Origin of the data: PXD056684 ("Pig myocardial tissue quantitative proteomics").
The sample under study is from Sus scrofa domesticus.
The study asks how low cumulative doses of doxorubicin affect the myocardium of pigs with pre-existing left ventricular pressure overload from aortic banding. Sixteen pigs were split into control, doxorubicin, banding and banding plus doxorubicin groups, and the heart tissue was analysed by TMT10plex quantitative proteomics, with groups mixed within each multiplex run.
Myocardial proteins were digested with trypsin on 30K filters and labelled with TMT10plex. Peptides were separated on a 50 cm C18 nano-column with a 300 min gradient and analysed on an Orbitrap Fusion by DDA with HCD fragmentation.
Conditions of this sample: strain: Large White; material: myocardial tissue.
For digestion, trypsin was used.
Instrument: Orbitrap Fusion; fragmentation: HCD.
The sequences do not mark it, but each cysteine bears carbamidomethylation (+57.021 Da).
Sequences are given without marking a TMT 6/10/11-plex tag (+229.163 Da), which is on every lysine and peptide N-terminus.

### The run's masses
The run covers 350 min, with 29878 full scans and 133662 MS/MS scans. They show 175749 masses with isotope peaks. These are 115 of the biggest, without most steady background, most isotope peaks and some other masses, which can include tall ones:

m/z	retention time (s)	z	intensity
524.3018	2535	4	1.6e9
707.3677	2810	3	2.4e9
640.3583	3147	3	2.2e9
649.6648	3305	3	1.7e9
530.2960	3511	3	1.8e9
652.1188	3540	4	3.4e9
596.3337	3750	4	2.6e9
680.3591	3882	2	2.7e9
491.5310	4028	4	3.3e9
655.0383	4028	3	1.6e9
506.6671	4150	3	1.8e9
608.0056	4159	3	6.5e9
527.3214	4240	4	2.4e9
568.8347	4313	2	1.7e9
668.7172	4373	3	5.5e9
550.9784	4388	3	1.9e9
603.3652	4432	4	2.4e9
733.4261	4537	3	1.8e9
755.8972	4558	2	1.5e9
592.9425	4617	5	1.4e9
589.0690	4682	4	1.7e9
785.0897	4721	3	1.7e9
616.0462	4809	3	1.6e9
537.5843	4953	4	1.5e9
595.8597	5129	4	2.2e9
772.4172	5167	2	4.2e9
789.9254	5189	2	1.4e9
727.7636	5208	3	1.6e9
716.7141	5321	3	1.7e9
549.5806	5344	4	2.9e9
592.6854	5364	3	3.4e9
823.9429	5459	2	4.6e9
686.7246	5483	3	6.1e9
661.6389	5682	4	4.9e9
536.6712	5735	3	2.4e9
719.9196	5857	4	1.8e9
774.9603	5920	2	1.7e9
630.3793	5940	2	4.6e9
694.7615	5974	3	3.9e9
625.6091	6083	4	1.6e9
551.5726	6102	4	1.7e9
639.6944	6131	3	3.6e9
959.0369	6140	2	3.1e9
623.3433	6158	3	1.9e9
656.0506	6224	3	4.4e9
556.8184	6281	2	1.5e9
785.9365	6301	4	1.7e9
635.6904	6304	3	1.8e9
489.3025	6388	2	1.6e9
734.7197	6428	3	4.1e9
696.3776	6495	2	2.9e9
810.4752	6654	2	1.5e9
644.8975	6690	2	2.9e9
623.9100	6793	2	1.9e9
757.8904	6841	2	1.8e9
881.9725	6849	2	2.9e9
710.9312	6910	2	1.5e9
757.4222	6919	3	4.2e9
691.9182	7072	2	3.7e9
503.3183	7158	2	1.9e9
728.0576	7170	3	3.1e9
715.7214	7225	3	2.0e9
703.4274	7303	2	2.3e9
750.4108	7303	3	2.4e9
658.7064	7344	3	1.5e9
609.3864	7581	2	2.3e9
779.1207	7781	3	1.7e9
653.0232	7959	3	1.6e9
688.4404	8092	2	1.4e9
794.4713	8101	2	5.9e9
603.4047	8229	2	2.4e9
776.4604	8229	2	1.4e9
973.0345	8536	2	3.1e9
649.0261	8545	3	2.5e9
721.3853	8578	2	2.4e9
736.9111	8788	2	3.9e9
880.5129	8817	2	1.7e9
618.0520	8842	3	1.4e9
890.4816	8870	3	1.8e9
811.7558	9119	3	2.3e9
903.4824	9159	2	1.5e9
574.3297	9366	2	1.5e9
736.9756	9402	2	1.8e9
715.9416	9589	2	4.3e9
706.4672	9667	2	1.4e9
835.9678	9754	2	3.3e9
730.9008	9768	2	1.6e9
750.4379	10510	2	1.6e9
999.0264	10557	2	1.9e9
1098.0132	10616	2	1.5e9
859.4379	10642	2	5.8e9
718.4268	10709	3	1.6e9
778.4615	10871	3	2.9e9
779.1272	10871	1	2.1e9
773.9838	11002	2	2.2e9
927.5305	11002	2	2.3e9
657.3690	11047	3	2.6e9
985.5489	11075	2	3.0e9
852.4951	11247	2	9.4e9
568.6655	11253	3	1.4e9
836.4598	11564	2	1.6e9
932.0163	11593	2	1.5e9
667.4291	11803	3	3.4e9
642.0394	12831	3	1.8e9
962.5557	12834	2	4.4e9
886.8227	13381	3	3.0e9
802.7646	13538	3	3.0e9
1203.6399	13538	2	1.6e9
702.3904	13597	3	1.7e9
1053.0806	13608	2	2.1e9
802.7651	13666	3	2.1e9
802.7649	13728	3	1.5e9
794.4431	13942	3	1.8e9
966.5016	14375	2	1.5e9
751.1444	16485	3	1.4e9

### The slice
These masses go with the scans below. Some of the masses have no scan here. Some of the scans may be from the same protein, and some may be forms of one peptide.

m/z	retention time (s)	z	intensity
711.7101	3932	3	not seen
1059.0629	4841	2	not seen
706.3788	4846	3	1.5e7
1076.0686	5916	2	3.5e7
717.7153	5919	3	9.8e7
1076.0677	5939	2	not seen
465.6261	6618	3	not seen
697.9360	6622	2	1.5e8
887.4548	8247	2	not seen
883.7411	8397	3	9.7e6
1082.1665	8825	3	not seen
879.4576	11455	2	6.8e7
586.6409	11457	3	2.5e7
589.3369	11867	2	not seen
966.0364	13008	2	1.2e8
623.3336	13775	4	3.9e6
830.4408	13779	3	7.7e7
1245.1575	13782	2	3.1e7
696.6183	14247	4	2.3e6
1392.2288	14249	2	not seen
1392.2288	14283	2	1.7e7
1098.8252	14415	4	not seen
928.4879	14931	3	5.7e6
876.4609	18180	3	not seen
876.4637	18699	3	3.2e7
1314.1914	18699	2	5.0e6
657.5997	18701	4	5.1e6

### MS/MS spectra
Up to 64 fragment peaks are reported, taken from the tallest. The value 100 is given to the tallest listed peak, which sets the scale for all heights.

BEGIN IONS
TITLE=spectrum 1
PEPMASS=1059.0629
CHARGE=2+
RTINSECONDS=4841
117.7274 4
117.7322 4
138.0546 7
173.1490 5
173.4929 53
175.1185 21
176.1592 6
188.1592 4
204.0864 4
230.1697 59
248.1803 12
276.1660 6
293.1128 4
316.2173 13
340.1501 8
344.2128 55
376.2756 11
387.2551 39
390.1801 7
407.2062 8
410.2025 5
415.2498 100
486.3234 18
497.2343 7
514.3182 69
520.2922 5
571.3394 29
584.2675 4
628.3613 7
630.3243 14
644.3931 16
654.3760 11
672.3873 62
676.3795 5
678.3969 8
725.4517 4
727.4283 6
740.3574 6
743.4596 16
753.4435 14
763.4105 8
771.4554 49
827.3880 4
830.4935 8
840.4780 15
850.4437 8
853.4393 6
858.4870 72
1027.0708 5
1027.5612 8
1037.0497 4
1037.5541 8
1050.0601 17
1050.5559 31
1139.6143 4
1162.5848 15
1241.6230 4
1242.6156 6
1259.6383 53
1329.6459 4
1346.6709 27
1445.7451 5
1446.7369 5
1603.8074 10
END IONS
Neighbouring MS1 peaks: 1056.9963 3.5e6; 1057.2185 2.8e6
Assignment: NAVGTVSPPSQSSGVIMTR
Estimated confidence: 99%
Protein: Titin (A0A8D1CN76)
Ions assigned: {"y1": 175.12, "y2": 276.17, "y3": 407.21, "y4": 520.29, "y6": 676.38, "y7": 763.41, "y8": 850.44, "y11": 1162.58, "y12": 1259.64, "y12²⁺": 630.32, "y13": 1346.67, "y14": 1445.75, "y16": 1603.81, "b1": 344.21, "b2": 415.25, "b3": 514.32, "b4": 571.34, "b5": 672.39, "b6": 771.46, "b7": 858.49, "b10": 1139.61, "y3-NH3": 390.18, "y12-H2O": 1241.62, "y12-NH3": 1242.62, "y13-NH3": 1329.65, "b5-H2O": 654.38, "b6-H2O": 753.44, "b7-H2O": 840.48, "a1": 316.22, "a2": 387.26, "a3": 486.32, "a5": 644.39, "a6": 743.46, "a7": 830.49, "prec-H2O²⁺": 1050.06, "prec-NH3²⁺": 1050.56, "int. PPSQ": 410.20, "int. PPSQS": 497.23, "int. PPSQSS": 584.27, "intact tag": 230.17, "y14 M+1": 1446.74}

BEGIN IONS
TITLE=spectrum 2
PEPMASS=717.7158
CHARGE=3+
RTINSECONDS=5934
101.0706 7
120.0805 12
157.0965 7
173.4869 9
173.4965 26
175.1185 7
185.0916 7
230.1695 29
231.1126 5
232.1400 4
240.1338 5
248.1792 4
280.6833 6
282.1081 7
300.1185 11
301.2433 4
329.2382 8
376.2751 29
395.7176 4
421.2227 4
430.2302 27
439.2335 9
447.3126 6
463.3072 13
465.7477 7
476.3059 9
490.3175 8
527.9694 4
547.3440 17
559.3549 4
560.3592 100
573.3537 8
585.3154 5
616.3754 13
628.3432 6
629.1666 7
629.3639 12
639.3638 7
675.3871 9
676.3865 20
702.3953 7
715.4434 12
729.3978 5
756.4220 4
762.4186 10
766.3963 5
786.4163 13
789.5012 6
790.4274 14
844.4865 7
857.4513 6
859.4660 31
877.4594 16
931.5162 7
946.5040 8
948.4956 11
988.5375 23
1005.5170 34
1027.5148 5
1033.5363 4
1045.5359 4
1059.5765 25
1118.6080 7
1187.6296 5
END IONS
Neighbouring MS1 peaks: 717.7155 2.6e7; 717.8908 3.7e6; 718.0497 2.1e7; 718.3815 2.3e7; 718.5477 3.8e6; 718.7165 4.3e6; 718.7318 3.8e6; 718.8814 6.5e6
Assignment: VFAENSAGLSSPSDPSK
Estimated confidence: 99%
Protein: Titin (A0A8D1CN76)
Ions assigned: {"y1": 376.28, "y2": 463.31, "y3": 560.36, "y3²⁺": 280.68, "y4": 675.39, "y5": 762.42, "y6": 859.47, "y7": 946.50, "y8": 1033.54, "b1": 329.24, "b2": 476.31, "b3": 547.34, "b4": 676.39, "b5": 790.43, "b6": 877.46, "b7": 948.50, "b8": 1005.52, "b9": 1118.61, "b10-H2O": 1187.63, "a1": 301.24, "int. SP-CO": 157.10, "int. SP": 185.09, "int. PSD-H2O": 282.11, "int. PSD": 300.12, "imm. F": 120.08, "intact tag": 230.17}

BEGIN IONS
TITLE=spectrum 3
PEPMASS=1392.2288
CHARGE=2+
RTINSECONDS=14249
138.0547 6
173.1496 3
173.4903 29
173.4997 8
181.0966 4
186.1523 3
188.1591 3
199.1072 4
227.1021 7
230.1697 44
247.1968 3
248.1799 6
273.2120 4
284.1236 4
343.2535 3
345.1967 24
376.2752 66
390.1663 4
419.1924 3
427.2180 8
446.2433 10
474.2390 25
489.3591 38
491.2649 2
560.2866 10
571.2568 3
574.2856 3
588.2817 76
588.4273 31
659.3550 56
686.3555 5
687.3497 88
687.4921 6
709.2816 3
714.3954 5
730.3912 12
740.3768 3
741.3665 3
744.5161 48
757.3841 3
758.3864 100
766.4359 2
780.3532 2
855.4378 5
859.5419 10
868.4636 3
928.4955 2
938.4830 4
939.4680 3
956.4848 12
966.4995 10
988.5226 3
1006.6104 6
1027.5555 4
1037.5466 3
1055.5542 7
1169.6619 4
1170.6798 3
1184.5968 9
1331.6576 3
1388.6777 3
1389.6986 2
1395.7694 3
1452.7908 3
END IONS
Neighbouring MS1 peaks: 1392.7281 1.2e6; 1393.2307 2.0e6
Assignment: DENVAPTVEFGPEYFDGVVIK
Estimated confidence: 99%
Protein: Titin (A0A8D1CN76)
Ions assigned: {"y1": 376.28, "y2": 489.36, "y3": 588.43, "y4": 687.49, "y5": 744.52, "y6": 859.54, "y7": 1006.61, "y10": 1395.77, "y11": 1452.79, "b1": 345.20, "b2": 474.24, "b3": 588.28, "b4": 687.35, "b5": 758.39, "b6": 855.44, "b7": 956.48, "b8": 1055.55, "b9": 1184.60, "b10": 1331.66, "b11": 1388.68, "b3-NH3": 571.26, "b5-H2O": 740.38, "b5-NH3": 741.37, "b7-H2O": 938.48, "b7-NH3": 939.47, "b8-H2O": 1037.55, "a2": 446.24, "a3": 560.29, "a4": 659.36, "a5": 730.39, "a7": 928.50, "a8": 1027.56, "int. PT-H2O": 181.10, "int. PT": 199.11, "int. PE": 227.10, "int. GPE": 284.12, "int. PEY": 390.17, "int. FDGV": 419.19, "int. PTVE": 427.22, "int. PTVEF": 574.29, "int. PEYFDG": 709.28, "intact tag": 230.17}

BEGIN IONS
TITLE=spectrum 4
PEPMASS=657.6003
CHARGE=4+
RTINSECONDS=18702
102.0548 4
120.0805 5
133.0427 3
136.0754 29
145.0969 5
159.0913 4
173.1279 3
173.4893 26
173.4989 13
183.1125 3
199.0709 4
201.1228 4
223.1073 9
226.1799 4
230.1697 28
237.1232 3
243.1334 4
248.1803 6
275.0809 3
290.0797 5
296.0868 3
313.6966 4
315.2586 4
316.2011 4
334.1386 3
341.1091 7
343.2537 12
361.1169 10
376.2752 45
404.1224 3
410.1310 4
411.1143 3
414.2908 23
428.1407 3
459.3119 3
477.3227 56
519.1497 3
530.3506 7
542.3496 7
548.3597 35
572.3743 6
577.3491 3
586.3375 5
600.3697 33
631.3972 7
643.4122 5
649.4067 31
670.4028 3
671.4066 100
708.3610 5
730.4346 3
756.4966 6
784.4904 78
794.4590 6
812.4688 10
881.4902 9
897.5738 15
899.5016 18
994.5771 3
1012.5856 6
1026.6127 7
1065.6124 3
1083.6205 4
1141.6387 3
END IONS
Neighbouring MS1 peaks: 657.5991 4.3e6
Assignment: LAWALIEDNCEALSYTATK
Estimated confidence: 99%
Protein: Titin (A0A8D1CN76)
Ions assigned: {"y1": 376.28, "y2": 477.32, "y3": 548.36, "y4": 649.41, "y5": 812.47, "y6": 899.50, "y7": 1012.59, "y8": 1083.62, "b1": 343.25, "b2": 414.29, "b3": 600.37, "b4": 671.41, "b5": 784.49, "b6": 897.57, "b7": 1026.61, "b8": 1141.64, "y2-H2O": 459.31, "y3-H2O": 530.35, "y4-H2O": 631.40, "y4-H2O²⁺": 316.20, "y5-H2O": 794.46, "y6-H2O": 881.49, "y7-H2O": 994.58, "y8-H2O": 1065.61, "a1": 315.26, "a3": 572.37, "a4": 643.41, "a5": 756.50, "int. LS-CO": 173.13, "int. LS-H2O": 183.11, "int. LS": 201.12, "int. IE": 243.13, "int. NC": 275.08, "int. CE": 290.08, "int. CEA": 361.12, "int. NCE": 404.12, "int. EDNC": 519.15, "imm. E": 102.05, "imm. C(cam)": 133.04, "imm. Y": 136.08, "imm. W": 159.09, "intact tag": 230.17}

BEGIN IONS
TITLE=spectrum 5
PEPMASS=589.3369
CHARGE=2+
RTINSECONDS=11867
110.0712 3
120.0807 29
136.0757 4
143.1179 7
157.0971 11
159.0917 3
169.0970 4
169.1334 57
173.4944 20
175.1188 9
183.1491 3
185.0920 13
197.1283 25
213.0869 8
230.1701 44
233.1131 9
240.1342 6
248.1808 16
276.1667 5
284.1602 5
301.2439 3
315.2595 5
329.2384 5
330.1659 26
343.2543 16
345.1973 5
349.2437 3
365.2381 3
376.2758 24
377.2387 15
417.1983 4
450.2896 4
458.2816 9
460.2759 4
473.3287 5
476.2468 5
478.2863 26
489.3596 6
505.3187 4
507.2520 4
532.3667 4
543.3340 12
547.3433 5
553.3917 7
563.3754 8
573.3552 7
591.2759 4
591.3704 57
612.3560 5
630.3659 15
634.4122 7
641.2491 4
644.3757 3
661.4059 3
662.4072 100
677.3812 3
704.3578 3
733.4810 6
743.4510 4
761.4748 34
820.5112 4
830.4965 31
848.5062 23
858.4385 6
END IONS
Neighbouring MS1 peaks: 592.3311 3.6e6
Assignment: FTLAVSPVD
Estimated confidence: 99%
Protein: Titin (A0A8D1CN76)
Ions assigned: {"y2": 233.11, "y3": 330.17, "y4": 417.20, "b1": 377.24, "b2": 478.29, "b3": 591.37, "b4": 662.41, "b5": 761.47, "b6": 848.51, "b2-H2O": 460.28, "b3-H2O": 573.36, "b6-H2O": 830.50, "a1": 349.24, "a2": 450.29, "a3": 563.38, "a4": 634.41, "a5": 733.48, "a6": 820.51, "int. SP-CO": 157.10, "int. PV-CO": 169.13, "int. SP": 185.09, "int. PV": 197.13, "int. VSP": 284.16, "imm. F": 120.08, "intact tag": 230.17}

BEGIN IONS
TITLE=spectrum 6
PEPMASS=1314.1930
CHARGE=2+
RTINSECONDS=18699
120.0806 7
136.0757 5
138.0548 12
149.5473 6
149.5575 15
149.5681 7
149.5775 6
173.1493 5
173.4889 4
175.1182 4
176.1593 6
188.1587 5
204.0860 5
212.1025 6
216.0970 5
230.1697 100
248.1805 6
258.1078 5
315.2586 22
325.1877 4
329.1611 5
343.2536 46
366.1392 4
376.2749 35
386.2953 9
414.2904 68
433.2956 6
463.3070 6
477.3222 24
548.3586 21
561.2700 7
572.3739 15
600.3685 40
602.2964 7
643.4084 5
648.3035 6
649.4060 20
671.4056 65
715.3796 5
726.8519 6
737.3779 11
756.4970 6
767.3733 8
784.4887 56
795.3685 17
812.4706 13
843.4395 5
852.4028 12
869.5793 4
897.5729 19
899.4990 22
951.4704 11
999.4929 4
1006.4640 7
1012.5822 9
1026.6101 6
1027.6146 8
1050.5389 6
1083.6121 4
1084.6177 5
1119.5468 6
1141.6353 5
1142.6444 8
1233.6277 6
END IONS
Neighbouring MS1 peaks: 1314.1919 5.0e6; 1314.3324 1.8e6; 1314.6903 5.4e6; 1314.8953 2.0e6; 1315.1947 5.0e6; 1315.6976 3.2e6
The same neutral mass as scan 4, at another charge and at about the same time. The peaks in common include scan 4's y1, y2, y3, y4, y5, y6, y7 and y8.
Assignment: LAWALIEDNCEALSYTATK
Estimated confidence: 99%
Protein: Titin (A0A8D1CN76)
Ions assigned: {"y1": 376.27, "y2": 477.32, "y3": 548.36, "y4": 649.41, "y5": 812.47, "y6": 899.50, "y7": 1012.58, "y8": 1083.61, "b1": 343.25, "b2": 414.29, "b3": 600.37, "b4": 671.41, "b5": 784.49, "b6": 897.57, "b7": 1026.61, "b8": 1141.64, "a1": 315.26, "a2": 386.30, "a3": 572.37, "a4": 643.41, "a5": 756.50, "a6": 869.58, "int. AWA": 329.16, "imm. Y": 136.08, "intact tag": 230.17, "y8 M+1": 1084.62}

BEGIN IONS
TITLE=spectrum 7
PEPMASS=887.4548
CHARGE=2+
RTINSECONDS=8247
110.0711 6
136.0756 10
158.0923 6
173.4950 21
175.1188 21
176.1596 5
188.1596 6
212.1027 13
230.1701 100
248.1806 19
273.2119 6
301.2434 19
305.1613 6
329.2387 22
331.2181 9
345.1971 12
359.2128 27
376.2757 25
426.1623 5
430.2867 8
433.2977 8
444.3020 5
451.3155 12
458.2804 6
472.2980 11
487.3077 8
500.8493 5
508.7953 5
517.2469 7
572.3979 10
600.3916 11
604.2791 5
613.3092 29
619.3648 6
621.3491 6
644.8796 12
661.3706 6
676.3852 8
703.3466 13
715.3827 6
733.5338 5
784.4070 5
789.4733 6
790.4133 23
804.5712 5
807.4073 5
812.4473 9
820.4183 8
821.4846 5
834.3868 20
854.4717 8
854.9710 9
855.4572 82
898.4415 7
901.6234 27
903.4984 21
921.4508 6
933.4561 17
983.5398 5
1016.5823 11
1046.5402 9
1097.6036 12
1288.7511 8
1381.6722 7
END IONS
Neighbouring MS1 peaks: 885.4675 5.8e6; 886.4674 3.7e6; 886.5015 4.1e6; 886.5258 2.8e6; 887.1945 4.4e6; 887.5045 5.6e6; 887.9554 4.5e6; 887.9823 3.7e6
Assignment: VTGLM(ox)EGLDYQFR
Estimated confidence: 99%
Protein: Titin (A0A8D1CN76)
Ions assigned: {"y1": 175.12, "y4": 613.31, "y7": 898.44, "b1": 329.24, "b2": 430.29, "b3": 487.31, "b4": 600.39, "y1-NH3": 158.09, "y2-NH3": 305.16, "y12-CH4SO": 1381.67, "b9-CH4SO": 1097.60, "a1": 301.24, "a4": 572.40, "prec-CH4SO²⁺": 855.46, "imm. Y": 136.08, "intact tag": 230.17}
Likely also present: ATSTAELLVQGEEVVPAKK (3+, m/z 886.53): y1 376.28, b5 661.37, y2 733.53, b6 790.41, y3 804.57, y4 901.62, b7 903.50, b8 1016.58

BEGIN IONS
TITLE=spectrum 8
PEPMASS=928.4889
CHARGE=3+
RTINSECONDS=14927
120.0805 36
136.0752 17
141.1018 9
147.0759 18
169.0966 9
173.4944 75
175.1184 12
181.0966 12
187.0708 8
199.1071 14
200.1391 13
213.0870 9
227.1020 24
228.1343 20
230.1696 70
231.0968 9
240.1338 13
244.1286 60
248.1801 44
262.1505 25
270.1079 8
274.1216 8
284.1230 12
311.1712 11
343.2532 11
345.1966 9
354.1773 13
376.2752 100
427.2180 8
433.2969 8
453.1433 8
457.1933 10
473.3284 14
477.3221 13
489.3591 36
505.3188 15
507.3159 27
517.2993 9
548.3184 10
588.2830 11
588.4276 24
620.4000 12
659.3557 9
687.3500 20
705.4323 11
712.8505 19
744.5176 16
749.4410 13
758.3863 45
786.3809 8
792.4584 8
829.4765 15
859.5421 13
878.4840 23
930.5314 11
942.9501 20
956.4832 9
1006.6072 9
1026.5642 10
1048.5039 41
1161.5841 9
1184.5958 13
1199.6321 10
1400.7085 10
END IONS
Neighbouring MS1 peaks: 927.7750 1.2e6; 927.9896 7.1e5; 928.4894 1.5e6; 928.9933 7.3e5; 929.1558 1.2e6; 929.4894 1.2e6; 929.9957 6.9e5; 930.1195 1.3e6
The same neutral mass as scan 3, at another charge, but 11 min later. Shared peaks include that scan's b7, b9, y1, y2, y3, y5, y6 and y7.
Assignment: DENVAPTVEFGPEYFDGVVIK
Estimated confidence: 99%
Protein: Titin (A0A8D1CN76)
Ions assigned: {"y1": 376.28, "y2": 489.36, "y3": 588.43, "y5": 744.52, "y6": 859.54, "y7": 1006.61, "b1": 345.20, "b3": 588.28, "b4": 687.35, "b5": 758.39, "b7": 956.48, "b9": 1184.60, "a4": 659.36, "int. GPE": 284.12, "int. PTVE": 427.22, "imm. F": 120.08, "imm. Y": 136.08, "intact tag": 230.17}

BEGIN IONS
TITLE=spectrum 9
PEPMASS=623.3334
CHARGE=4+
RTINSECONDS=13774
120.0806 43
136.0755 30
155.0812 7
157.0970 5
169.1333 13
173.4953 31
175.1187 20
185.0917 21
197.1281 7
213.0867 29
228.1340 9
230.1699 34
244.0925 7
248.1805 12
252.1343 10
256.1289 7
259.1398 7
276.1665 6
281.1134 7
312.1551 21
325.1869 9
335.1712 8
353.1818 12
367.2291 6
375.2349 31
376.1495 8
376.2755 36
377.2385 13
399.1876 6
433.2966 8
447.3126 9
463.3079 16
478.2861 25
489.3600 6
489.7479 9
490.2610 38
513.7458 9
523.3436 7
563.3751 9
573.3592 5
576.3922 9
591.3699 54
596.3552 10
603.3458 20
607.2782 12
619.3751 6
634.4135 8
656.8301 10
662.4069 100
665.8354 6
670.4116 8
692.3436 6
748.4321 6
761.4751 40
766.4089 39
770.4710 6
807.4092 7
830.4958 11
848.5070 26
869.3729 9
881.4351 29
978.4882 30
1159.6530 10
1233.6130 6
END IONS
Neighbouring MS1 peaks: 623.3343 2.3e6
Assignment: FTLAVSPVDPPGTPDYIDVTR at M+1
Estimated confidence: 99%
Protein: Titin (A0A8D1CN76)
Ions assigned: {"y1": 175.12, "y2": 276.17, "y3": 375.23, "y4": 490.26, "y5": 603.35, "y6": 766.41, "y7": 881.44, "y8": 978.49, "y8²⁺": 489.75, "y11": 1233.61, "y12²⁺": 665.84, "b1": 377.24, "b2": 478.29, "b3": 591.37, "b4": 662.41, "b5": 761.48, "b6": 848.51, "b9": 1159.65, "y2-NH3": 259.14, "y12-H2O²⁺": 656.83, "b3-H2O": 573.36, "b6-H2O": 830.50, "a3": 563.38, "a4": 634.41, "int. PG": 155.08, "int. SP-CO": 157.10, "int. PV-CO": 169.13, "int. SP": 185.09, "int. PV": 197.13, "int. DP": 213.09, "int. PPG": 252.13, "int. PGT": 256.13, "int. PVD": 312.16, "int. PPGT": 353.18, "int. PDY": 376.15, "int. SPVD": 399.19, "imm. F": 120.08, "imm. Y": 136.08, "intact tag": 230.17}

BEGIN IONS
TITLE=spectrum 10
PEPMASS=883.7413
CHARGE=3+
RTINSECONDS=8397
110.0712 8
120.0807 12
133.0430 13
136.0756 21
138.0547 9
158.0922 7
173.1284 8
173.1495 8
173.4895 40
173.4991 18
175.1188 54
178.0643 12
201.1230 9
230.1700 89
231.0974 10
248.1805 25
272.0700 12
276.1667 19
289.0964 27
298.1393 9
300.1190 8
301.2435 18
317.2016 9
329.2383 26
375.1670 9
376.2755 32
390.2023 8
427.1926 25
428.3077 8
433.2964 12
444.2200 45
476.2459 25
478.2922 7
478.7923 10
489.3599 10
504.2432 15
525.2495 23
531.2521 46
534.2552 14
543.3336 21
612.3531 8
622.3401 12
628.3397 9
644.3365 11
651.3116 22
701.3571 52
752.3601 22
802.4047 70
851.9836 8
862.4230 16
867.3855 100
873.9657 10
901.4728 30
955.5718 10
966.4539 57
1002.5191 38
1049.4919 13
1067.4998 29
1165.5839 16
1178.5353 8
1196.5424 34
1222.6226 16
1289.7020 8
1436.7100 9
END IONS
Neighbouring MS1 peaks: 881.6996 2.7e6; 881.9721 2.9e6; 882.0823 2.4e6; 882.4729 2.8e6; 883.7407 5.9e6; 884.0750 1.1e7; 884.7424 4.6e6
Assignment: CNFTDVTECQYTVTGLSPGDR
Estimated confidence: 99%
Protein: Titin (A0A8D1CN76)
Ions assigned: {"y1": 175.12, "y4": 444.22, "y5": 531.25, "y6": 644.34, "y7": 701.36, "y8": 802.40, "y9": 901.47, "y10": 1002.52, "y11": 1165.58, "b1": 390.20, "b2": 504.24, "b3": 651.31, "b4": 752.36, "b5": 867.39, "b6": 966.45, "b7": 1067.50, "b8": 1196.54, "y1-NH3": 158.09, "y4-NH3": 427.19, "b7-H2O": 1049.49, "b8-H2O": 1178.54, "a2": 476.25, "int. VT-CO": 173.13, "int. VT": 201.12, "int. TE": 231.10, "int. CQ": 289.10, "imm. F": 120.08, "imm. C(cam)": 133.04, "imm. Y": 136.08, "intact tag": 230.17}

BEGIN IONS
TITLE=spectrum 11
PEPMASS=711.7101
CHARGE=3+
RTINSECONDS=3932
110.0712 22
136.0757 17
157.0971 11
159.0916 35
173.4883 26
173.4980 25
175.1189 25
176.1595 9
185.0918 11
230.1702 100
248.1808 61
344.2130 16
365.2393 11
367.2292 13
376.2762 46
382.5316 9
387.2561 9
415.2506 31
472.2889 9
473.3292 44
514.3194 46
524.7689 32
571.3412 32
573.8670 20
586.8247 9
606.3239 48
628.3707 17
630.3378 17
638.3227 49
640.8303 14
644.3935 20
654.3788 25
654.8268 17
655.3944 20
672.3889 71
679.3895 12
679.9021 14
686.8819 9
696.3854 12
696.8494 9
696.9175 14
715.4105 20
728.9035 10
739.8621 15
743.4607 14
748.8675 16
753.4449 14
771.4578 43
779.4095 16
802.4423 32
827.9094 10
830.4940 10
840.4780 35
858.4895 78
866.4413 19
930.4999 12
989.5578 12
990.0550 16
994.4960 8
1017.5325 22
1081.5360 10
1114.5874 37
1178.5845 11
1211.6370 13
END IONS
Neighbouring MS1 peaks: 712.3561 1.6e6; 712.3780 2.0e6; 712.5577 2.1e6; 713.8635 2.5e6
Compared with scan 1, this peptide measures about 16.00 Da heavier. The peaks in common include scan 1's b1, b2, b3, b4, b5, b6, b7 and y1. Moved by the same mass, divided by the ion's charge: scan 1's y7 to 779.41, y8 to 866.44, y11 to 1178.58, y12²⁺ to 638.32.
Assignment: NAVGTVSPPSQSSGVIM(ox)TR
Estimated confidence: 99%
Protein: Titin (A0A8D1CN76)
Ions assigned: {"y1": 175.12, "y7": 779.41, "y8": 866.44, "y9": 994.50, "y10": 1081.54, "y11": 1178.58, "y12²⁺": 638.32, "b1": 344.21, "b2": 415.25, "b3": 514.32, "b4": 571.34, "b5": 672.39, "b6": 771.46, "b7": 858.49, "y4-CH4SO": 472.29, "y7-CH4SO": 715.41, "y8-CH4SO": 802.44, "y9-CH4SO": 930.50, "y10-CH4SO": 1017.53, "y11-CH4SO": 1114.59, "y12-CH4SO": 1211.64, "y12-CH4SO²⁺": 606.32, "b5-H2O": 654.38, "b6-H2O": 753.44, "b7-H2O": 840.48, "a2": 387.26, "a5": 644.39, "a6": 743.46, "a7": 830.49, "intact tag": 230.17}

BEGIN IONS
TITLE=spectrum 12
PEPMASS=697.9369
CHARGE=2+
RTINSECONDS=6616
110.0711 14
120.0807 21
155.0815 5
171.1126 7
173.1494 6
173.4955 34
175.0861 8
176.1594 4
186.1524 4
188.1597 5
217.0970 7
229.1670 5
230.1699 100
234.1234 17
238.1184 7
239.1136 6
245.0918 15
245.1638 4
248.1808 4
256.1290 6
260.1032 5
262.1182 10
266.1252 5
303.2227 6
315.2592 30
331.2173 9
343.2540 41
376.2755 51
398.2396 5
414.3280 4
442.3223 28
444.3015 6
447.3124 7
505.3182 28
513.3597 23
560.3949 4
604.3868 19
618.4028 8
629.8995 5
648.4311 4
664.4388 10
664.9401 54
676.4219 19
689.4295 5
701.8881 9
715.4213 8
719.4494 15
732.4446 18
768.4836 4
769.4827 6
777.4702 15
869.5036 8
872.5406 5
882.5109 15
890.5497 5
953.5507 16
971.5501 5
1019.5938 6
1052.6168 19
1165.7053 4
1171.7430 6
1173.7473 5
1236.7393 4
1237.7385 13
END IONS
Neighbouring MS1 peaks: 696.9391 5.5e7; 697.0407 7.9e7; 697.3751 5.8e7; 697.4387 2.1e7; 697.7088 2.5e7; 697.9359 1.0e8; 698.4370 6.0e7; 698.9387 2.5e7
Assignment: IVAYTIEK
Estimated confidence: 99%
Protein: Titin (A0A8D1CN76)
Ions assigned: {"y1": 376.28, "y2": 505.32, "y3": 618.40, "y4": 719.45, "y5": 882.51, "y6": 953.55, "y7": 1052.62, "b1": 343.25, "b2": 442.32, "b3": 513.36, "b4": 676.42, "b5": 777.47, "b6": 890.55, "b7": 1019.59, "b6-H2O": 872.54, "a1": 315.26, "a2": 414.33, "a4": 648.43, "prec-NH3²⁺": 689.43, "intact tag": 230.17}

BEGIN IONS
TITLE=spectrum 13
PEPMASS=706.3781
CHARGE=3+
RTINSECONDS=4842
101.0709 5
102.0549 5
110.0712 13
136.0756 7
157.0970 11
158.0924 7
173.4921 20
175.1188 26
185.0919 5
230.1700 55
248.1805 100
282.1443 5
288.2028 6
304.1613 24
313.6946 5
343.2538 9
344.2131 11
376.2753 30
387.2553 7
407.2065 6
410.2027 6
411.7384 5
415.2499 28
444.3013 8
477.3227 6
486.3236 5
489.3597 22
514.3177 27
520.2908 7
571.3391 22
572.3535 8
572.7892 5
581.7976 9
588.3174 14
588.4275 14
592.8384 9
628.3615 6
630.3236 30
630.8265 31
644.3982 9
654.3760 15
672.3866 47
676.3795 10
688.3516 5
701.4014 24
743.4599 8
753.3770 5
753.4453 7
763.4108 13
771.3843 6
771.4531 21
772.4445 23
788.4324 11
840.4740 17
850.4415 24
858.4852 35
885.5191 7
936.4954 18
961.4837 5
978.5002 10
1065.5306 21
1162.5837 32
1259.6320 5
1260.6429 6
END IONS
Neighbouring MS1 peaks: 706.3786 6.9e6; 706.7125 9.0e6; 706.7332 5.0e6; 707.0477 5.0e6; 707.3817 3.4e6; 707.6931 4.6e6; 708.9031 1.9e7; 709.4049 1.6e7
The same neutral mass as scan 1, in a different charge state and at about the same time. Shared peaks include that scan's y3, y4, y6, y7, y8, y11, y12 and y12²⁺.
Assignment: NAVGTVSPPSQSSGVIMTR
Estimated confidence: 99%
Protein: Titin (A0A8D1CN76)
Ions assigned: {"y1": 175.12, "y3": 407.21, "y4": 520.29, "y6": 676.38, "y7": 763.41, "y8": 850.44, "y9": 978.50, "y10": 1065.53, "y11": 1162.58, "y11²⁺": 581.80, "y12": 1259.63, "y12²⁺": 630.32, "b1": 344.21, "b2": 415.25, "b3": 514.32, "b4": 571.34, "b5": 672.39, "b6": 771.45, "b7": 858.49, "y1-NH3": 158.09, "y9-NH3": 961.48, "y11-H2O²⁺": 572.79, "b5-H2O": 654.38, "b6-H2O": 753.45, "b7-H2O": 840.47, "a2": 387.26, "a3": 486.32, "a6": 743.46, "int. VG": 157.10, "int. SP": 185.09, "int. SPP": 282.14, "int. PPSQ": 410.20, "imm. Q": 101.07, "intact tag": 230.17, "y12²⁺ M+1": 630.83, "y12 M+1": 1260.64}

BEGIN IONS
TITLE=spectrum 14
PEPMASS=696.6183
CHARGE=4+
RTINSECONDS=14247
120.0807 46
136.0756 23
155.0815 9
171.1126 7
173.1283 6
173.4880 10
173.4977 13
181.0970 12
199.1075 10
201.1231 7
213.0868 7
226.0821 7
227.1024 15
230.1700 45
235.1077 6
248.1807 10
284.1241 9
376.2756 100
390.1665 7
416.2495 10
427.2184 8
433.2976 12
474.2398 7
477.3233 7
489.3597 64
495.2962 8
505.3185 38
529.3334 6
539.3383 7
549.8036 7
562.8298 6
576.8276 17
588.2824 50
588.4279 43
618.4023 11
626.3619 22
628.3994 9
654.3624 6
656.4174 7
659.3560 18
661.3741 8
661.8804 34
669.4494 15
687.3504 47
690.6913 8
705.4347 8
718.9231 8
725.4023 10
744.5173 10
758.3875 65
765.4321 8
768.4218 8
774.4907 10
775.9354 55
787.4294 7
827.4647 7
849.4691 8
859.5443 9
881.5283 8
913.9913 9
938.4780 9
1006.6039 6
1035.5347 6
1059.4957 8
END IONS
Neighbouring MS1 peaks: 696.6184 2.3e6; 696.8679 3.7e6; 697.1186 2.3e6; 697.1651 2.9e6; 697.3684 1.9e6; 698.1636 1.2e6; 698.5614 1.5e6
The same neutral mass as scan 8, in a different charge state, but 11 min earlier. The peaks in common include that scan's b4, b5, y1, y2, y3, y5, y6 and y7.
Assignment: DENVAPTVEFGPEYFDGVVIK
Estimated confidence: 99%
Protein: Titin (A0A8D1CN76)
Ions assigned: {"y1": 376.28, "y2": 489.36, "y3": 588.43, "y5": 744.52, "y6": 859.54, "y7": 1006.60, "y18⁴⁺": 549.80, "b2": 474.24, "b3": 588.28, "b4": 687.35, "b5": 758.39, "y7-NH3²⁺": 495.30, "y8-NH3²⁺": 576.83, "b7-H2O": 938.48, "a4": 659.36, "int. GP": 155.08, "int. VA": 171.11, "int. TV-CO": 173.13, "int. PT-H2O": 181.10, "int. PT": 199.11, "int. TV": 201.12, "int. PE": 227.10, "int. GPE": 284.12, "int. PEY": 390.17, "int. PTVE": 427.22, "imm. F": 120.08, "imm. Y": 136.08, "intact tag": 230.17}

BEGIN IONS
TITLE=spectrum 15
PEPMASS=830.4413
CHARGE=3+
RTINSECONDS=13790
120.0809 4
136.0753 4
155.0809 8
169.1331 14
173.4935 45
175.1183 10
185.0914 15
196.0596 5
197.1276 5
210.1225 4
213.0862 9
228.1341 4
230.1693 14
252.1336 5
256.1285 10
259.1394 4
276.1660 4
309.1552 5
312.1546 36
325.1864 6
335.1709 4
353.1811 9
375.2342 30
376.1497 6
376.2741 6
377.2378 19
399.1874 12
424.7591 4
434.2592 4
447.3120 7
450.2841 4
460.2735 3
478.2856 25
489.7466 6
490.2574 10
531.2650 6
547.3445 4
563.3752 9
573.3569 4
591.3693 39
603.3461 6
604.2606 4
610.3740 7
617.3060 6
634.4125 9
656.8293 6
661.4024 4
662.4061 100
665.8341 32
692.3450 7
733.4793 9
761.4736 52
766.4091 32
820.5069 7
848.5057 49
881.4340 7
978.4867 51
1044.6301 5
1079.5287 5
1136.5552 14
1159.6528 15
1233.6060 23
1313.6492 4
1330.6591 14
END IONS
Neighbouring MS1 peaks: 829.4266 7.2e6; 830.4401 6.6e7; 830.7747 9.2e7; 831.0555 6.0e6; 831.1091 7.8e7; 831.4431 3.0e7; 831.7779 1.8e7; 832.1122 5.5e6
Relative to scan 5, the neutral mass is about 1311.64 Da heavier. The peaks in common include that scan's b1, b2, b3, b4, b5 and b6.
Assignment: FTLAVSPVDPPGTPDYIDVTR
Estimated confidence: 99%
Protein: Titin (A0A8D1CN76)
Ions assigned: {"y1": 175.12, "y2": 276.17, "y3": 375.23, "y4": 490.26, "y5": 603.35, "y6": 766.41, "y7": 881.43, "y8": 978.49, "y8²⁺": 489.75, "y9": 1079.53, "y10": 1136.56, "y11": 1233.61, "y11²⁺": 617.31, "y12": 1330.66, "y12²⁺": 665.83, "b1": 377.24, "b2": 478.29, "b3": 591.37, "b4": 662.41, "b5": 761.47, "b6": 848.51, "b8": 1044.63, "b9": 1159.65, "y2-NH3": 259.14, "y9-H2O²⁺": 531.27, "y12-H2O²⁺": 656.83, "b2-H2O": 460.27, "b3-H2O": 573.36, "a3": 563.38, "a4": 634.41, "a5": 733.48, "a6": 820.51, "int. PG": 155.08, "int. PV-CO": 169.13, "int. SP": 185.09, "int. PV": 197.13, "int. DP": 213.09, "int. PPG": 252.13, "int. PGT": 256.13, "int. PVD": 312.15, "int. PPGT": 353.18, "int. PDY": 376.15, "int. SPVD": 399.19, "int. PDYID": 604.26, "imm. F": 120.08, "imm. Y": 136.08, "intact tag": 230.17}

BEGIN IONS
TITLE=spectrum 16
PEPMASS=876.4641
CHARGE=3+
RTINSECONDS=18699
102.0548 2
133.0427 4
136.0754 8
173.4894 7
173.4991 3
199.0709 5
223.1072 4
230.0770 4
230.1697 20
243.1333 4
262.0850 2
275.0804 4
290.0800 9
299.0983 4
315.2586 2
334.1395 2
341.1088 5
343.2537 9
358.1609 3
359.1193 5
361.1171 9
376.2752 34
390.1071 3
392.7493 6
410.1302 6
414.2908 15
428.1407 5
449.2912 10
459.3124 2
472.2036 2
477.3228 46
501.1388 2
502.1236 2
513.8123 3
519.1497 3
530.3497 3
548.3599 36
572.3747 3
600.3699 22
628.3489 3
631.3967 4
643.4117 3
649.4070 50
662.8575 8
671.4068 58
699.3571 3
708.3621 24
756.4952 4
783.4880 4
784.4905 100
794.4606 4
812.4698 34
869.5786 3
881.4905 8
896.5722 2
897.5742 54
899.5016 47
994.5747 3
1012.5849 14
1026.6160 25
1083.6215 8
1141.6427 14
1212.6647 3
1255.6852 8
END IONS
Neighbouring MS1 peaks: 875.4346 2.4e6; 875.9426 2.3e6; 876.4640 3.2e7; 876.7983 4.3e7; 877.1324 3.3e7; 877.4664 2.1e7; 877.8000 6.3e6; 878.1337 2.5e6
Same neutral mass as scan 6, in a different charge state and at about the same time. Shared peaks include scan 6's y1, y2, y3, y4, y5, y6, y7 and y8.
Assignment: LAWALIEDNCEALSYTATK
Estimated confidence: 99%
Protein: Titin (A0A8D1CN76)
Ions assigned: {"y1": 376.28, "y2": 477.32, "y3": 548.36, "y4": 649.41, "y5": 812.47, "y6": 899.50, "y7": 1012.58, "y8": 1083.62, "y9": 1212.66, "b1": 343.25, "b2": 414.29, "b3": 600.37, "b4": 671.41, "b5": 784.49, "b6": 897.57, "b7": 1026.62, "b8": 1141.64, "b9": 1255.69, "y2-H2O": 459.31, "y3-H2O": 530.35, "y4-H2O": 631.40, "y5-H2O": 794.46, "y6-H2O": 881.49, "y7-H2O": 994.57, "a1": 315.26, "a3": 572.37, "a4": 643.41, "a5": 756.50, "a6": 869.58, "int. DN": 230.08, "int. IE": 243.13, "int. CE-CO": 262.09, "int. NC": 275.08, "int. CE": 290.08, "int. EDN-H2O": 341.11, "int. IED": 358.16, "int. EDN": 359.12, "int. CEA": 361.12, "int. DNC": 390.11, "int. IEDN": 472.20, "int. EDNC": 519.15, "imm. E": 102.05, "imm. C(cam)": 133.04, "imm. Y": 136.08, "intact tag": 230.17}

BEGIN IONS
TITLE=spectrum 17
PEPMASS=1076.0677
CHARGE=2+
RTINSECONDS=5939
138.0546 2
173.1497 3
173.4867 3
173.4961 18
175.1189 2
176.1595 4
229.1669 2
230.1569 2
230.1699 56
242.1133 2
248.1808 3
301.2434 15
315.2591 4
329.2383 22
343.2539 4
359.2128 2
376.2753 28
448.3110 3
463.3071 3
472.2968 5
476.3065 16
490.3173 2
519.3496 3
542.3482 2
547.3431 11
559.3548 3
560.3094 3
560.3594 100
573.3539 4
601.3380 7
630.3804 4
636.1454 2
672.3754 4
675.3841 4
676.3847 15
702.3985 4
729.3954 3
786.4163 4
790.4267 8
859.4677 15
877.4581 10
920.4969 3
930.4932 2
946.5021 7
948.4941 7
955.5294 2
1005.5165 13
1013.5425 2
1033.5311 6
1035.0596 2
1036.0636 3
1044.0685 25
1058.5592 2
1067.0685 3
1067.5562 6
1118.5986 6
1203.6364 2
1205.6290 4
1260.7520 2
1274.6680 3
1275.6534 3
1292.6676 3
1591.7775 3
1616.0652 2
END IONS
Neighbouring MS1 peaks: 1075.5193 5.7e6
Same neutral mass as scan 2, in a different charge state and at about the same time. The peaks in common include that scan's b9, y1, y2, y3, y4, y6, y7 and y8.
Assignment: VFAENSAGLSSPSDPSK
Estimated confidence: 99%
Protein: Titin (A0A8D1CN76)
Ions assigned: {"y1": 376.28, "y2": 463.31, "y3": 560.36, "y4": 675.38, "y6": 859.47, "y7": 946.50, "y8": 1033.53, "y10": 1203.64, "y11": 1274.67, "b1": 329.24, "b2": 476.31, "b3": 547.34, "b4": 676.38, "b5": 790.43, "b6": 877.46, "b7": 948.49, "b8": 1005.52, "b9": 1118.60, "b10": 1205.63, "b11": 1292.67, "b14": 1591.78, "y3-H2O": 542.35, "b7-H2O": 930.49, "a1": 301.24, "a2": 448.31, "a3": 519.35, "a7": 920.50, "prec-H2O²⁺": 1067.07, "prec-NH3²⁺": 1067.56, "intact tag": 230.17}

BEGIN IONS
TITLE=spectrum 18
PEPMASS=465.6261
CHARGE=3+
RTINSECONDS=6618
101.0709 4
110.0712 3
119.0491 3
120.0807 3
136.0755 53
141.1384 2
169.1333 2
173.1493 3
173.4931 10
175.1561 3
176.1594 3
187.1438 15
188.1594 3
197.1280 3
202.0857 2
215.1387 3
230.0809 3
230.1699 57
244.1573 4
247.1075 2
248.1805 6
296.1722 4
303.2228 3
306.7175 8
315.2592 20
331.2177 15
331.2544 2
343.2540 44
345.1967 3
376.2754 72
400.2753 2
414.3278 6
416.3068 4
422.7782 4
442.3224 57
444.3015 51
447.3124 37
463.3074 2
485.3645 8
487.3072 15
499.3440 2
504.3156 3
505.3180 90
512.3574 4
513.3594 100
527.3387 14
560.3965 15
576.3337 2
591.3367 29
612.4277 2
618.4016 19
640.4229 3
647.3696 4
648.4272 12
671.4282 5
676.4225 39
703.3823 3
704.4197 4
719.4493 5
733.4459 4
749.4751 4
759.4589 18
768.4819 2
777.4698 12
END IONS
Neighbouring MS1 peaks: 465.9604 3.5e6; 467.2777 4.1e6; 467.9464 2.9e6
The same neutral mass as scan 12, in a different charge state and at about the same time. The peaks in common include scan 12's b2, b3, b4, b5, y1, y2, y3 and y4.
Assignment: IVAYTIEK
Estimated confidence: 99%
Protein: Titin (A0A8D1CN76)
Ions assigned: {"y1": 376.28, "y2": 505.32, "y3": 618.40, "y4": 719.45, "b1": 343.25, "b2": 442.32, "b3": 513.36, "b4": 676.42, "b5": 777.47, "y2-H2O": 487.31, "y2-H2O²⁺": 244.16, "b5-H2O": 759.46, "a1": 315.26, "a2": 414.33, "a3": 485.36, "a4": 648.43, "a5": 749.48, "int. TI-CO": 187.14, "int. TI-H2O": 197.13, "int. TI": 215.14, "imm. Y": 136.08, "intact tag": 230.17}

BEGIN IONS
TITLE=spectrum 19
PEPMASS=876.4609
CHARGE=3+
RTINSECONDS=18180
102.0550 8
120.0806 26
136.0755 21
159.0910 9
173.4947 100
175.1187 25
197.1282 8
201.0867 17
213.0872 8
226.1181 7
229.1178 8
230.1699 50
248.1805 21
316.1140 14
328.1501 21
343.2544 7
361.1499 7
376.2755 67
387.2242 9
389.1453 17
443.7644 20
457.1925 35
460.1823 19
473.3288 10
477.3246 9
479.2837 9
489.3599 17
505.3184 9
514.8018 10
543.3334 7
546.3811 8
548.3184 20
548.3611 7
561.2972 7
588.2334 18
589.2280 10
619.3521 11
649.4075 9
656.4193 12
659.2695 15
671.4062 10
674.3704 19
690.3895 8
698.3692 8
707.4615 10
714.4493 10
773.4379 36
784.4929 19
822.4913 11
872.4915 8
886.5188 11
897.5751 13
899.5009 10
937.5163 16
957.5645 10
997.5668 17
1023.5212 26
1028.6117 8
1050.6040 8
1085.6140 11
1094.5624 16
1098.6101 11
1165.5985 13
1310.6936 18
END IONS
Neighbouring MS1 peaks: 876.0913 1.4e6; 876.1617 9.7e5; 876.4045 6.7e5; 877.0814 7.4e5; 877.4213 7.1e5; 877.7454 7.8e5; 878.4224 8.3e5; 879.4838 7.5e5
The same precursor as scan 16, but 9 min earlier. Shared peaks include scan 16's b4, b5, b6, y1, y2, y3, y4 and y6.
Assignment: LAWALIEDNCEALSYTATK
Estimated confidence: 99%
Protein: Titin (A0A8D1CN76)
Ions assigned: {"y1": 376.28, "y2": 477.32, "y3": 548.36, "y4": 649.41, "y6": 899.50, "b1": 343.25, "b4": 671.41, "b5": 784.49, "b6": 897.58, "imm. E": 102.06, "imm. Y": 136.08, "imm. W": 159.09, "intact tag": 230.17}
Likely also present: LEAITDEENDMLDLAYGLTDR (3+, m/z 876.10): y1 175.12, b3 543.33, y5 561.30, b4 656.42, b6 872.49

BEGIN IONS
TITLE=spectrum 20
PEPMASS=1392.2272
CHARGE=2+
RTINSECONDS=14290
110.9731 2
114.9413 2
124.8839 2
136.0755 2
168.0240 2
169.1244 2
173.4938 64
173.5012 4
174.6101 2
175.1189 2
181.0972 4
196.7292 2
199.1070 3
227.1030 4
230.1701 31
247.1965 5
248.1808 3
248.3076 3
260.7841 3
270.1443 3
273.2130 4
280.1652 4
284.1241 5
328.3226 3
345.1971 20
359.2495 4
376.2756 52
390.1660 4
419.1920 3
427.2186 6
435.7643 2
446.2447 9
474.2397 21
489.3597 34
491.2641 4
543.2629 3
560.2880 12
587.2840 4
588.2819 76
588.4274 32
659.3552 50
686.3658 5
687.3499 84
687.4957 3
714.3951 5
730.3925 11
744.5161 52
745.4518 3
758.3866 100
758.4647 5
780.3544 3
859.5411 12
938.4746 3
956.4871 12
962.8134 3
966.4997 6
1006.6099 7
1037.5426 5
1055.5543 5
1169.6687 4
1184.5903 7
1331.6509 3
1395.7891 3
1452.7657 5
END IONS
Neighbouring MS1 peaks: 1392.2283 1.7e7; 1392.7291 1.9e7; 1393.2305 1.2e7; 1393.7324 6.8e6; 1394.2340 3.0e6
Same precursor as scan 3. Recurring here: that scan's b9, y1, y2, y3, y4, y5, y6 and y7.
Assignment: DENVAPTVEFGPEYFDGVVIK
Estimated confidence: 99%
Protein: Titin (A0A8D1CN76)
Ions assigned: {"y1": 376.28, "y2": 489.36, "y3": 588.43, "y4": 687.50, "y5": 744.52, "y6": 859.54, "y7": 1006.61, "y8": 1169.67, "b1": 345.20, "b2": 474.24, "b3": 588.28, "b4": 687.35, "b5": 758.39, "b7": 956.49, "b8": 1055.55, "b9": 1184.59, "y1-NH3": 359.25, "b7-H2O": 938.47, "b8-H2O": 1037.54, "a2": 446.24, "a3": 560.29, "a4": 659.36, "a5": 730.39, "int. PT-H2O": 181.10, "int. PT": 199.11, "int. PE": 227.10, "int. APT": 270.14, "int. GPE": 284.12, "int. PEY": 390.17, "int. FDGV": 419.19, "int. PTVE": 427.22, "imm. Y": 136.08, "intact tag": 230.17}

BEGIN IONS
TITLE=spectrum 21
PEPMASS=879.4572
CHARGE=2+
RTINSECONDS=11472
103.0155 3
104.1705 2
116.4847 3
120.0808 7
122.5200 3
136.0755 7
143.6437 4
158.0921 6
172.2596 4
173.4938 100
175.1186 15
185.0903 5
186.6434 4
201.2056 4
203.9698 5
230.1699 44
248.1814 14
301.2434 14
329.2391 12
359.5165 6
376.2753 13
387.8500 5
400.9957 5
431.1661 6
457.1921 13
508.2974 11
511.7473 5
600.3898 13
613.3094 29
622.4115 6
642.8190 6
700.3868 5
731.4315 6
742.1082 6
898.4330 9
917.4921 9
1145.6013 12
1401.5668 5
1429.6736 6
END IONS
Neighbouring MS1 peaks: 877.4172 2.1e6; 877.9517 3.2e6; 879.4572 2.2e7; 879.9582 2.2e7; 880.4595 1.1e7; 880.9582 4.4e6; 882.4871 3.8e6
Compared with scan 7, this peptide measures about 16.00 Da lighter. Shared peaks include scan 7's b1, b4, y1, y4 and y7.
Assignment: VTGLMEGLDYQFR
Estimated confidence: 99%
Protein: Titin (A0A8D1CN76)
Ions assigned: {"y1": 175.12, "y4": 613.31, "y7": 898.43, "y12": 1429.67, "b1": 329.24, "b4": 600.39, "b5": 731.43, "b7": 917.49, "b9": 1145.60, "y1-NH3": 158.09, "a1": 301.24, "imm. F": 120.08, "imm. Y": 136.08, "intact tag": 230.17}

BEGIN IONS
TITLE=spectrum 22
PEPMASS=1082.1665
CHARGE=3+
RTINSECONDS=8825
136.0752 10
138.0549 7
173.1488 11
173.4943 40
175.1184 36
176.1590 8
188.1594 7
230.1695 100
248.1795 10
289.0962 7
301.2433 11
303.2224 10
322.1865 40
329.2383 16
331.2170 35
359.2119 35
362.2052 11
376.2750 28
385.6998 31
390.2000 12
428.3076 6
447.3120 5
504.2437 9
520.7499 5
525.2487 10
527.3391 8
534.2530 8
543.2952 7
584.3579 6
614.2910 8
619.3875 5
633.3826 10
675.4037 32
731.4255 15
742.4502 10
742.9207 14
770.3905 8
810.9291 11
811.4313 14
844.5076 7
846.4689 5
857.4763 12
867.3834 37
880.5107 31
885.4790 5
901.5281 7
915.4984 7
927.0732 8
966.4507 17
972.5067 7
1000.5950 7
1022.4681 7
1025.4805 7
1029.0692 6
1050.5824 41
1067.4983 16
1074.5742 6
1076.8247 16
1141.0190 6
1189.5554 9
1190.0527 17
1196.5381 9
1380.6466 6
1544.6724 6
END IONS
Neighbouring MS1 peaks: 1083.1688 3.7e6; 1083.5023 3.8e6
Relative to scan 10, this peptide measures about 595.28 Da heavier. Shared peaks include scan 10's b1, b2, b5, b6, b7, b8 and y1.
Assignment: CNFTDVTECQYTVTGLSPGDRYEFR
Estimated confidence: 90%
Protein: Titin (A0A8D1CN76)
Ions assigned: {"y1": 175.12, "y2": 322.19, "y4": 614.29, "y5": 770.39, "y5²⁺": 385.70, "y20²⁺": 1189.56, "b1": 390.20, "b2": 504.24, "b5": 867.38, "b6": 966.45, "b7": 1067.50, "b8": 1196.54, "y8-NH3": 1022.47, "y12-NH3": 1380.65, "a1": 362.21, "imm. Y": 136.08, "intact tag": 230.17, "y20²⁺ M+1": 1190.05}

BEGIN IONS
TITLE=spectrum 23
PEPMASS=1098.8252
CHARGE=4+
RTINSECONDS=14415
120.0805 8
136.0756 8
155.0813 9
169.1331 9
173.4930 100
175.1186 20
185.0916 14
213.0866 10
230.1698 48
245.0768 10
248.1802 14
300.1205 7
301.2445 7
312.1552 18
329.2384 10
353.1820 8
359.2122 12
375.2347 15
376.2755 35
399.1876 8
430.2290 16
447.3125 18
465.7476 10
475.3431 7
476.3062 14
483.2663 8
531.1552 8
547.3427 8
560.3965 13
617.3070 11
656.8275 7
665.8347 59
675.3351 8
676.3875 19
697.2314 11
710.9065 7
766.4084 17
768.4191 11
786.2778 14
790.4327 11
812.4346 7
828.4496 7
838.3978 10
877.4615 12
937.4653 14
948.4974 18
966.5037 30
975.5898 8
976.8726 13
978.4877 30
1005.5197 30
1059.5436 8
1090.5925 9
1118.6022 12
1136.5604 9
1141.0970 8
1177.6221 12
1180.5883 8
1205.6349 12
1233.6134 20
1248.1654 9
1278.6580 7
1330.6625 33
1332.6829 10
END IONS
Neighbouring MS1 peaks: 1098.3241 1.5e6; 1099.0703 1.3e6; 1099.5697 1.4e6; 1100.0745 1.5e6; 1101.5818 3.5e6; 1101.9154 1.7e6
Against scan 15, this peptide measures about 1902.97 Da heavier. Recurring here: that scan's y3, y6, y8, y10, y11, y11²⁺, y12 and y12²⁺.
Assignment: VFAENSAGLSSPSDPSKFTLAVSPVDPPGTPDYIDVTR
Estimated confidence: 90%
Protein: Titin (A0A8D1CN76)
Ions assigned: {"y1": 175.12, "y3": 375.23, "y6": 766.41, "y8": 978.49, "y10": 1136.56, "y11": 1233.61, "y11²⁺": 617.31, "y12": 1330.66, "y12²⁺": 665.83, "b1": 329.24, "b2": 476.31, "b3": 547.34, "b4": 676.39, "b5": 790.43, "b6": 877.46, "b7": 948.50, "b8": 1005.52, "b9": 1118.60, "b10": 1205.63, "y12-H2O²⁺": 656.83, "a1": 301.24, "int. PSD": 300.12, "int. PVD": 312.16, "int. PPGT": 353.18, "int. SPVD": 399.19, "imm. F": 120.08, "imm. Y": 136.08, "intact tag": 230.17}

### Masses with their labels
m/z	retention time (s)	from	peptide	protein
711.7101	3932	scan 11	NAVGTVSPPSQSSGVIM(ox)TR	Titin (A0A8D1CN76)
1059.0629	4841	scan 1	NAVGTVSPPSQSSGVIMTR	Titin (A0A8D1CN76)
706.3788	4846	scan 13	NAVGTVSPPSQSSGVIMTR	Titin (A0A8D1CN76)
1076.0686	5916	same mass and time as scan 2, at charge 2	VFAENSAGLSSPSDPSK	Titin (A0A8D1CN76)
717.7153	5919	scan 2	VFAENSAGLSSPSDPSK	Titin (A0A8D1CN76)
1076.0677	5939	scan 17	VFAENSAGLSSPSDPSK	Titin (A0A8D1CN76)
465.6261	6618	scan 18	IVAYTIEK	Titin (A0A8D1CN76)
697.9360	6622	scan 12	IVAYTIEK	Titin (A0A8D1CN76)
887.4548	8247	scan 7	VTGLM(ox)EGLDYQFR	Titin (A0A8D1CN76)
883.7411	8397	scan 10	CNFTDVTECQYTVTGLSPGDR	Titin (A0A8D1CN76)
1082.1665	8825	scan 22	CNFTDVTECQYTVTGLSPGDRYEFR	Titin (A0A8D1CN76)
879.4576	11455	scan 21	VTGLMEGLDYQFR	Titin (A0A8D1CN76)
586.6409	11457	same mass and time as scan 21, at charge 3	VTGLMEGLDYQFR	Titin (A0A8D1CN76)
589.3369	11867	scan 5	FTLAVSPVD	Titin (A0A8D1CN76)
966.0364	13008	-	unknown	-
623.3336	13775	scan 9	FTLAVSPVDPPGTPDYIDVTR at M+1	Titin (A0A8D1CN76)
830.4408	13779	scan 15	FTLAVSPVDPPGTPDYIDVTR	Titin (A0A8D1CN76)
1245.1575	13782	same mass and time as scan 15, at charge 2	FTLAVSPVDPPGTPDYIDVTR	Titin (A0A8D1CN76)
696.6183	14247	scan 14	DENVAPTVEFGPEYFDGVVIK	Titin (A0A8D1CN76)
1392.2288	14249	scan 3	DENVAPTVEFGPEYFDGVVIK	Titin (A0A8D1CN76)
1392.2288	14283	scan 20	DENVAPTVEFGPEYFDGVVIK	Titin (A0A8D1CN76)
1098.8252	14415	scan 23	VFAENSAGLSSPSDPSKFTLAVSPVDPPGTPDYIDVTR	Titin (A0A8D1CN76)
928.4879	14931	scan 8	DENVAPTVEFGPEYFDGVVIK	Titin (A0A8D1CN76)
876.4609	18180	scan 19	LAWALIEDNCEALSYTATK	Titin (A0A8D1CN76)
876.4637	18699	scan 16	LAWALIEDNCEALSYTATK	Titin (A0A8D1CN76)
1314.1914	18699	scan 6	LAWALIEDNCEALSYTATK	Titin (A0A8D1CN76)
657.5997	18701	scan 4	LAWALIEDNCEALSYTATK	Titin (A0A8D1CN76)

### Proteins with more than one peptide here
- Scans 1, 2, 3, 4, 5, 6, 7, 8, 9, 10, 11, 12, 13, 14, 15, 16, 17, 18, 19, 20, 21, 22 and 23: 11 peptides of Titin (A0A8D1CN76). These scans cover residues 21415-21465, 21483-21490, 21500-21524, 21529-21568 and 21694-21712 of its 27023 residues.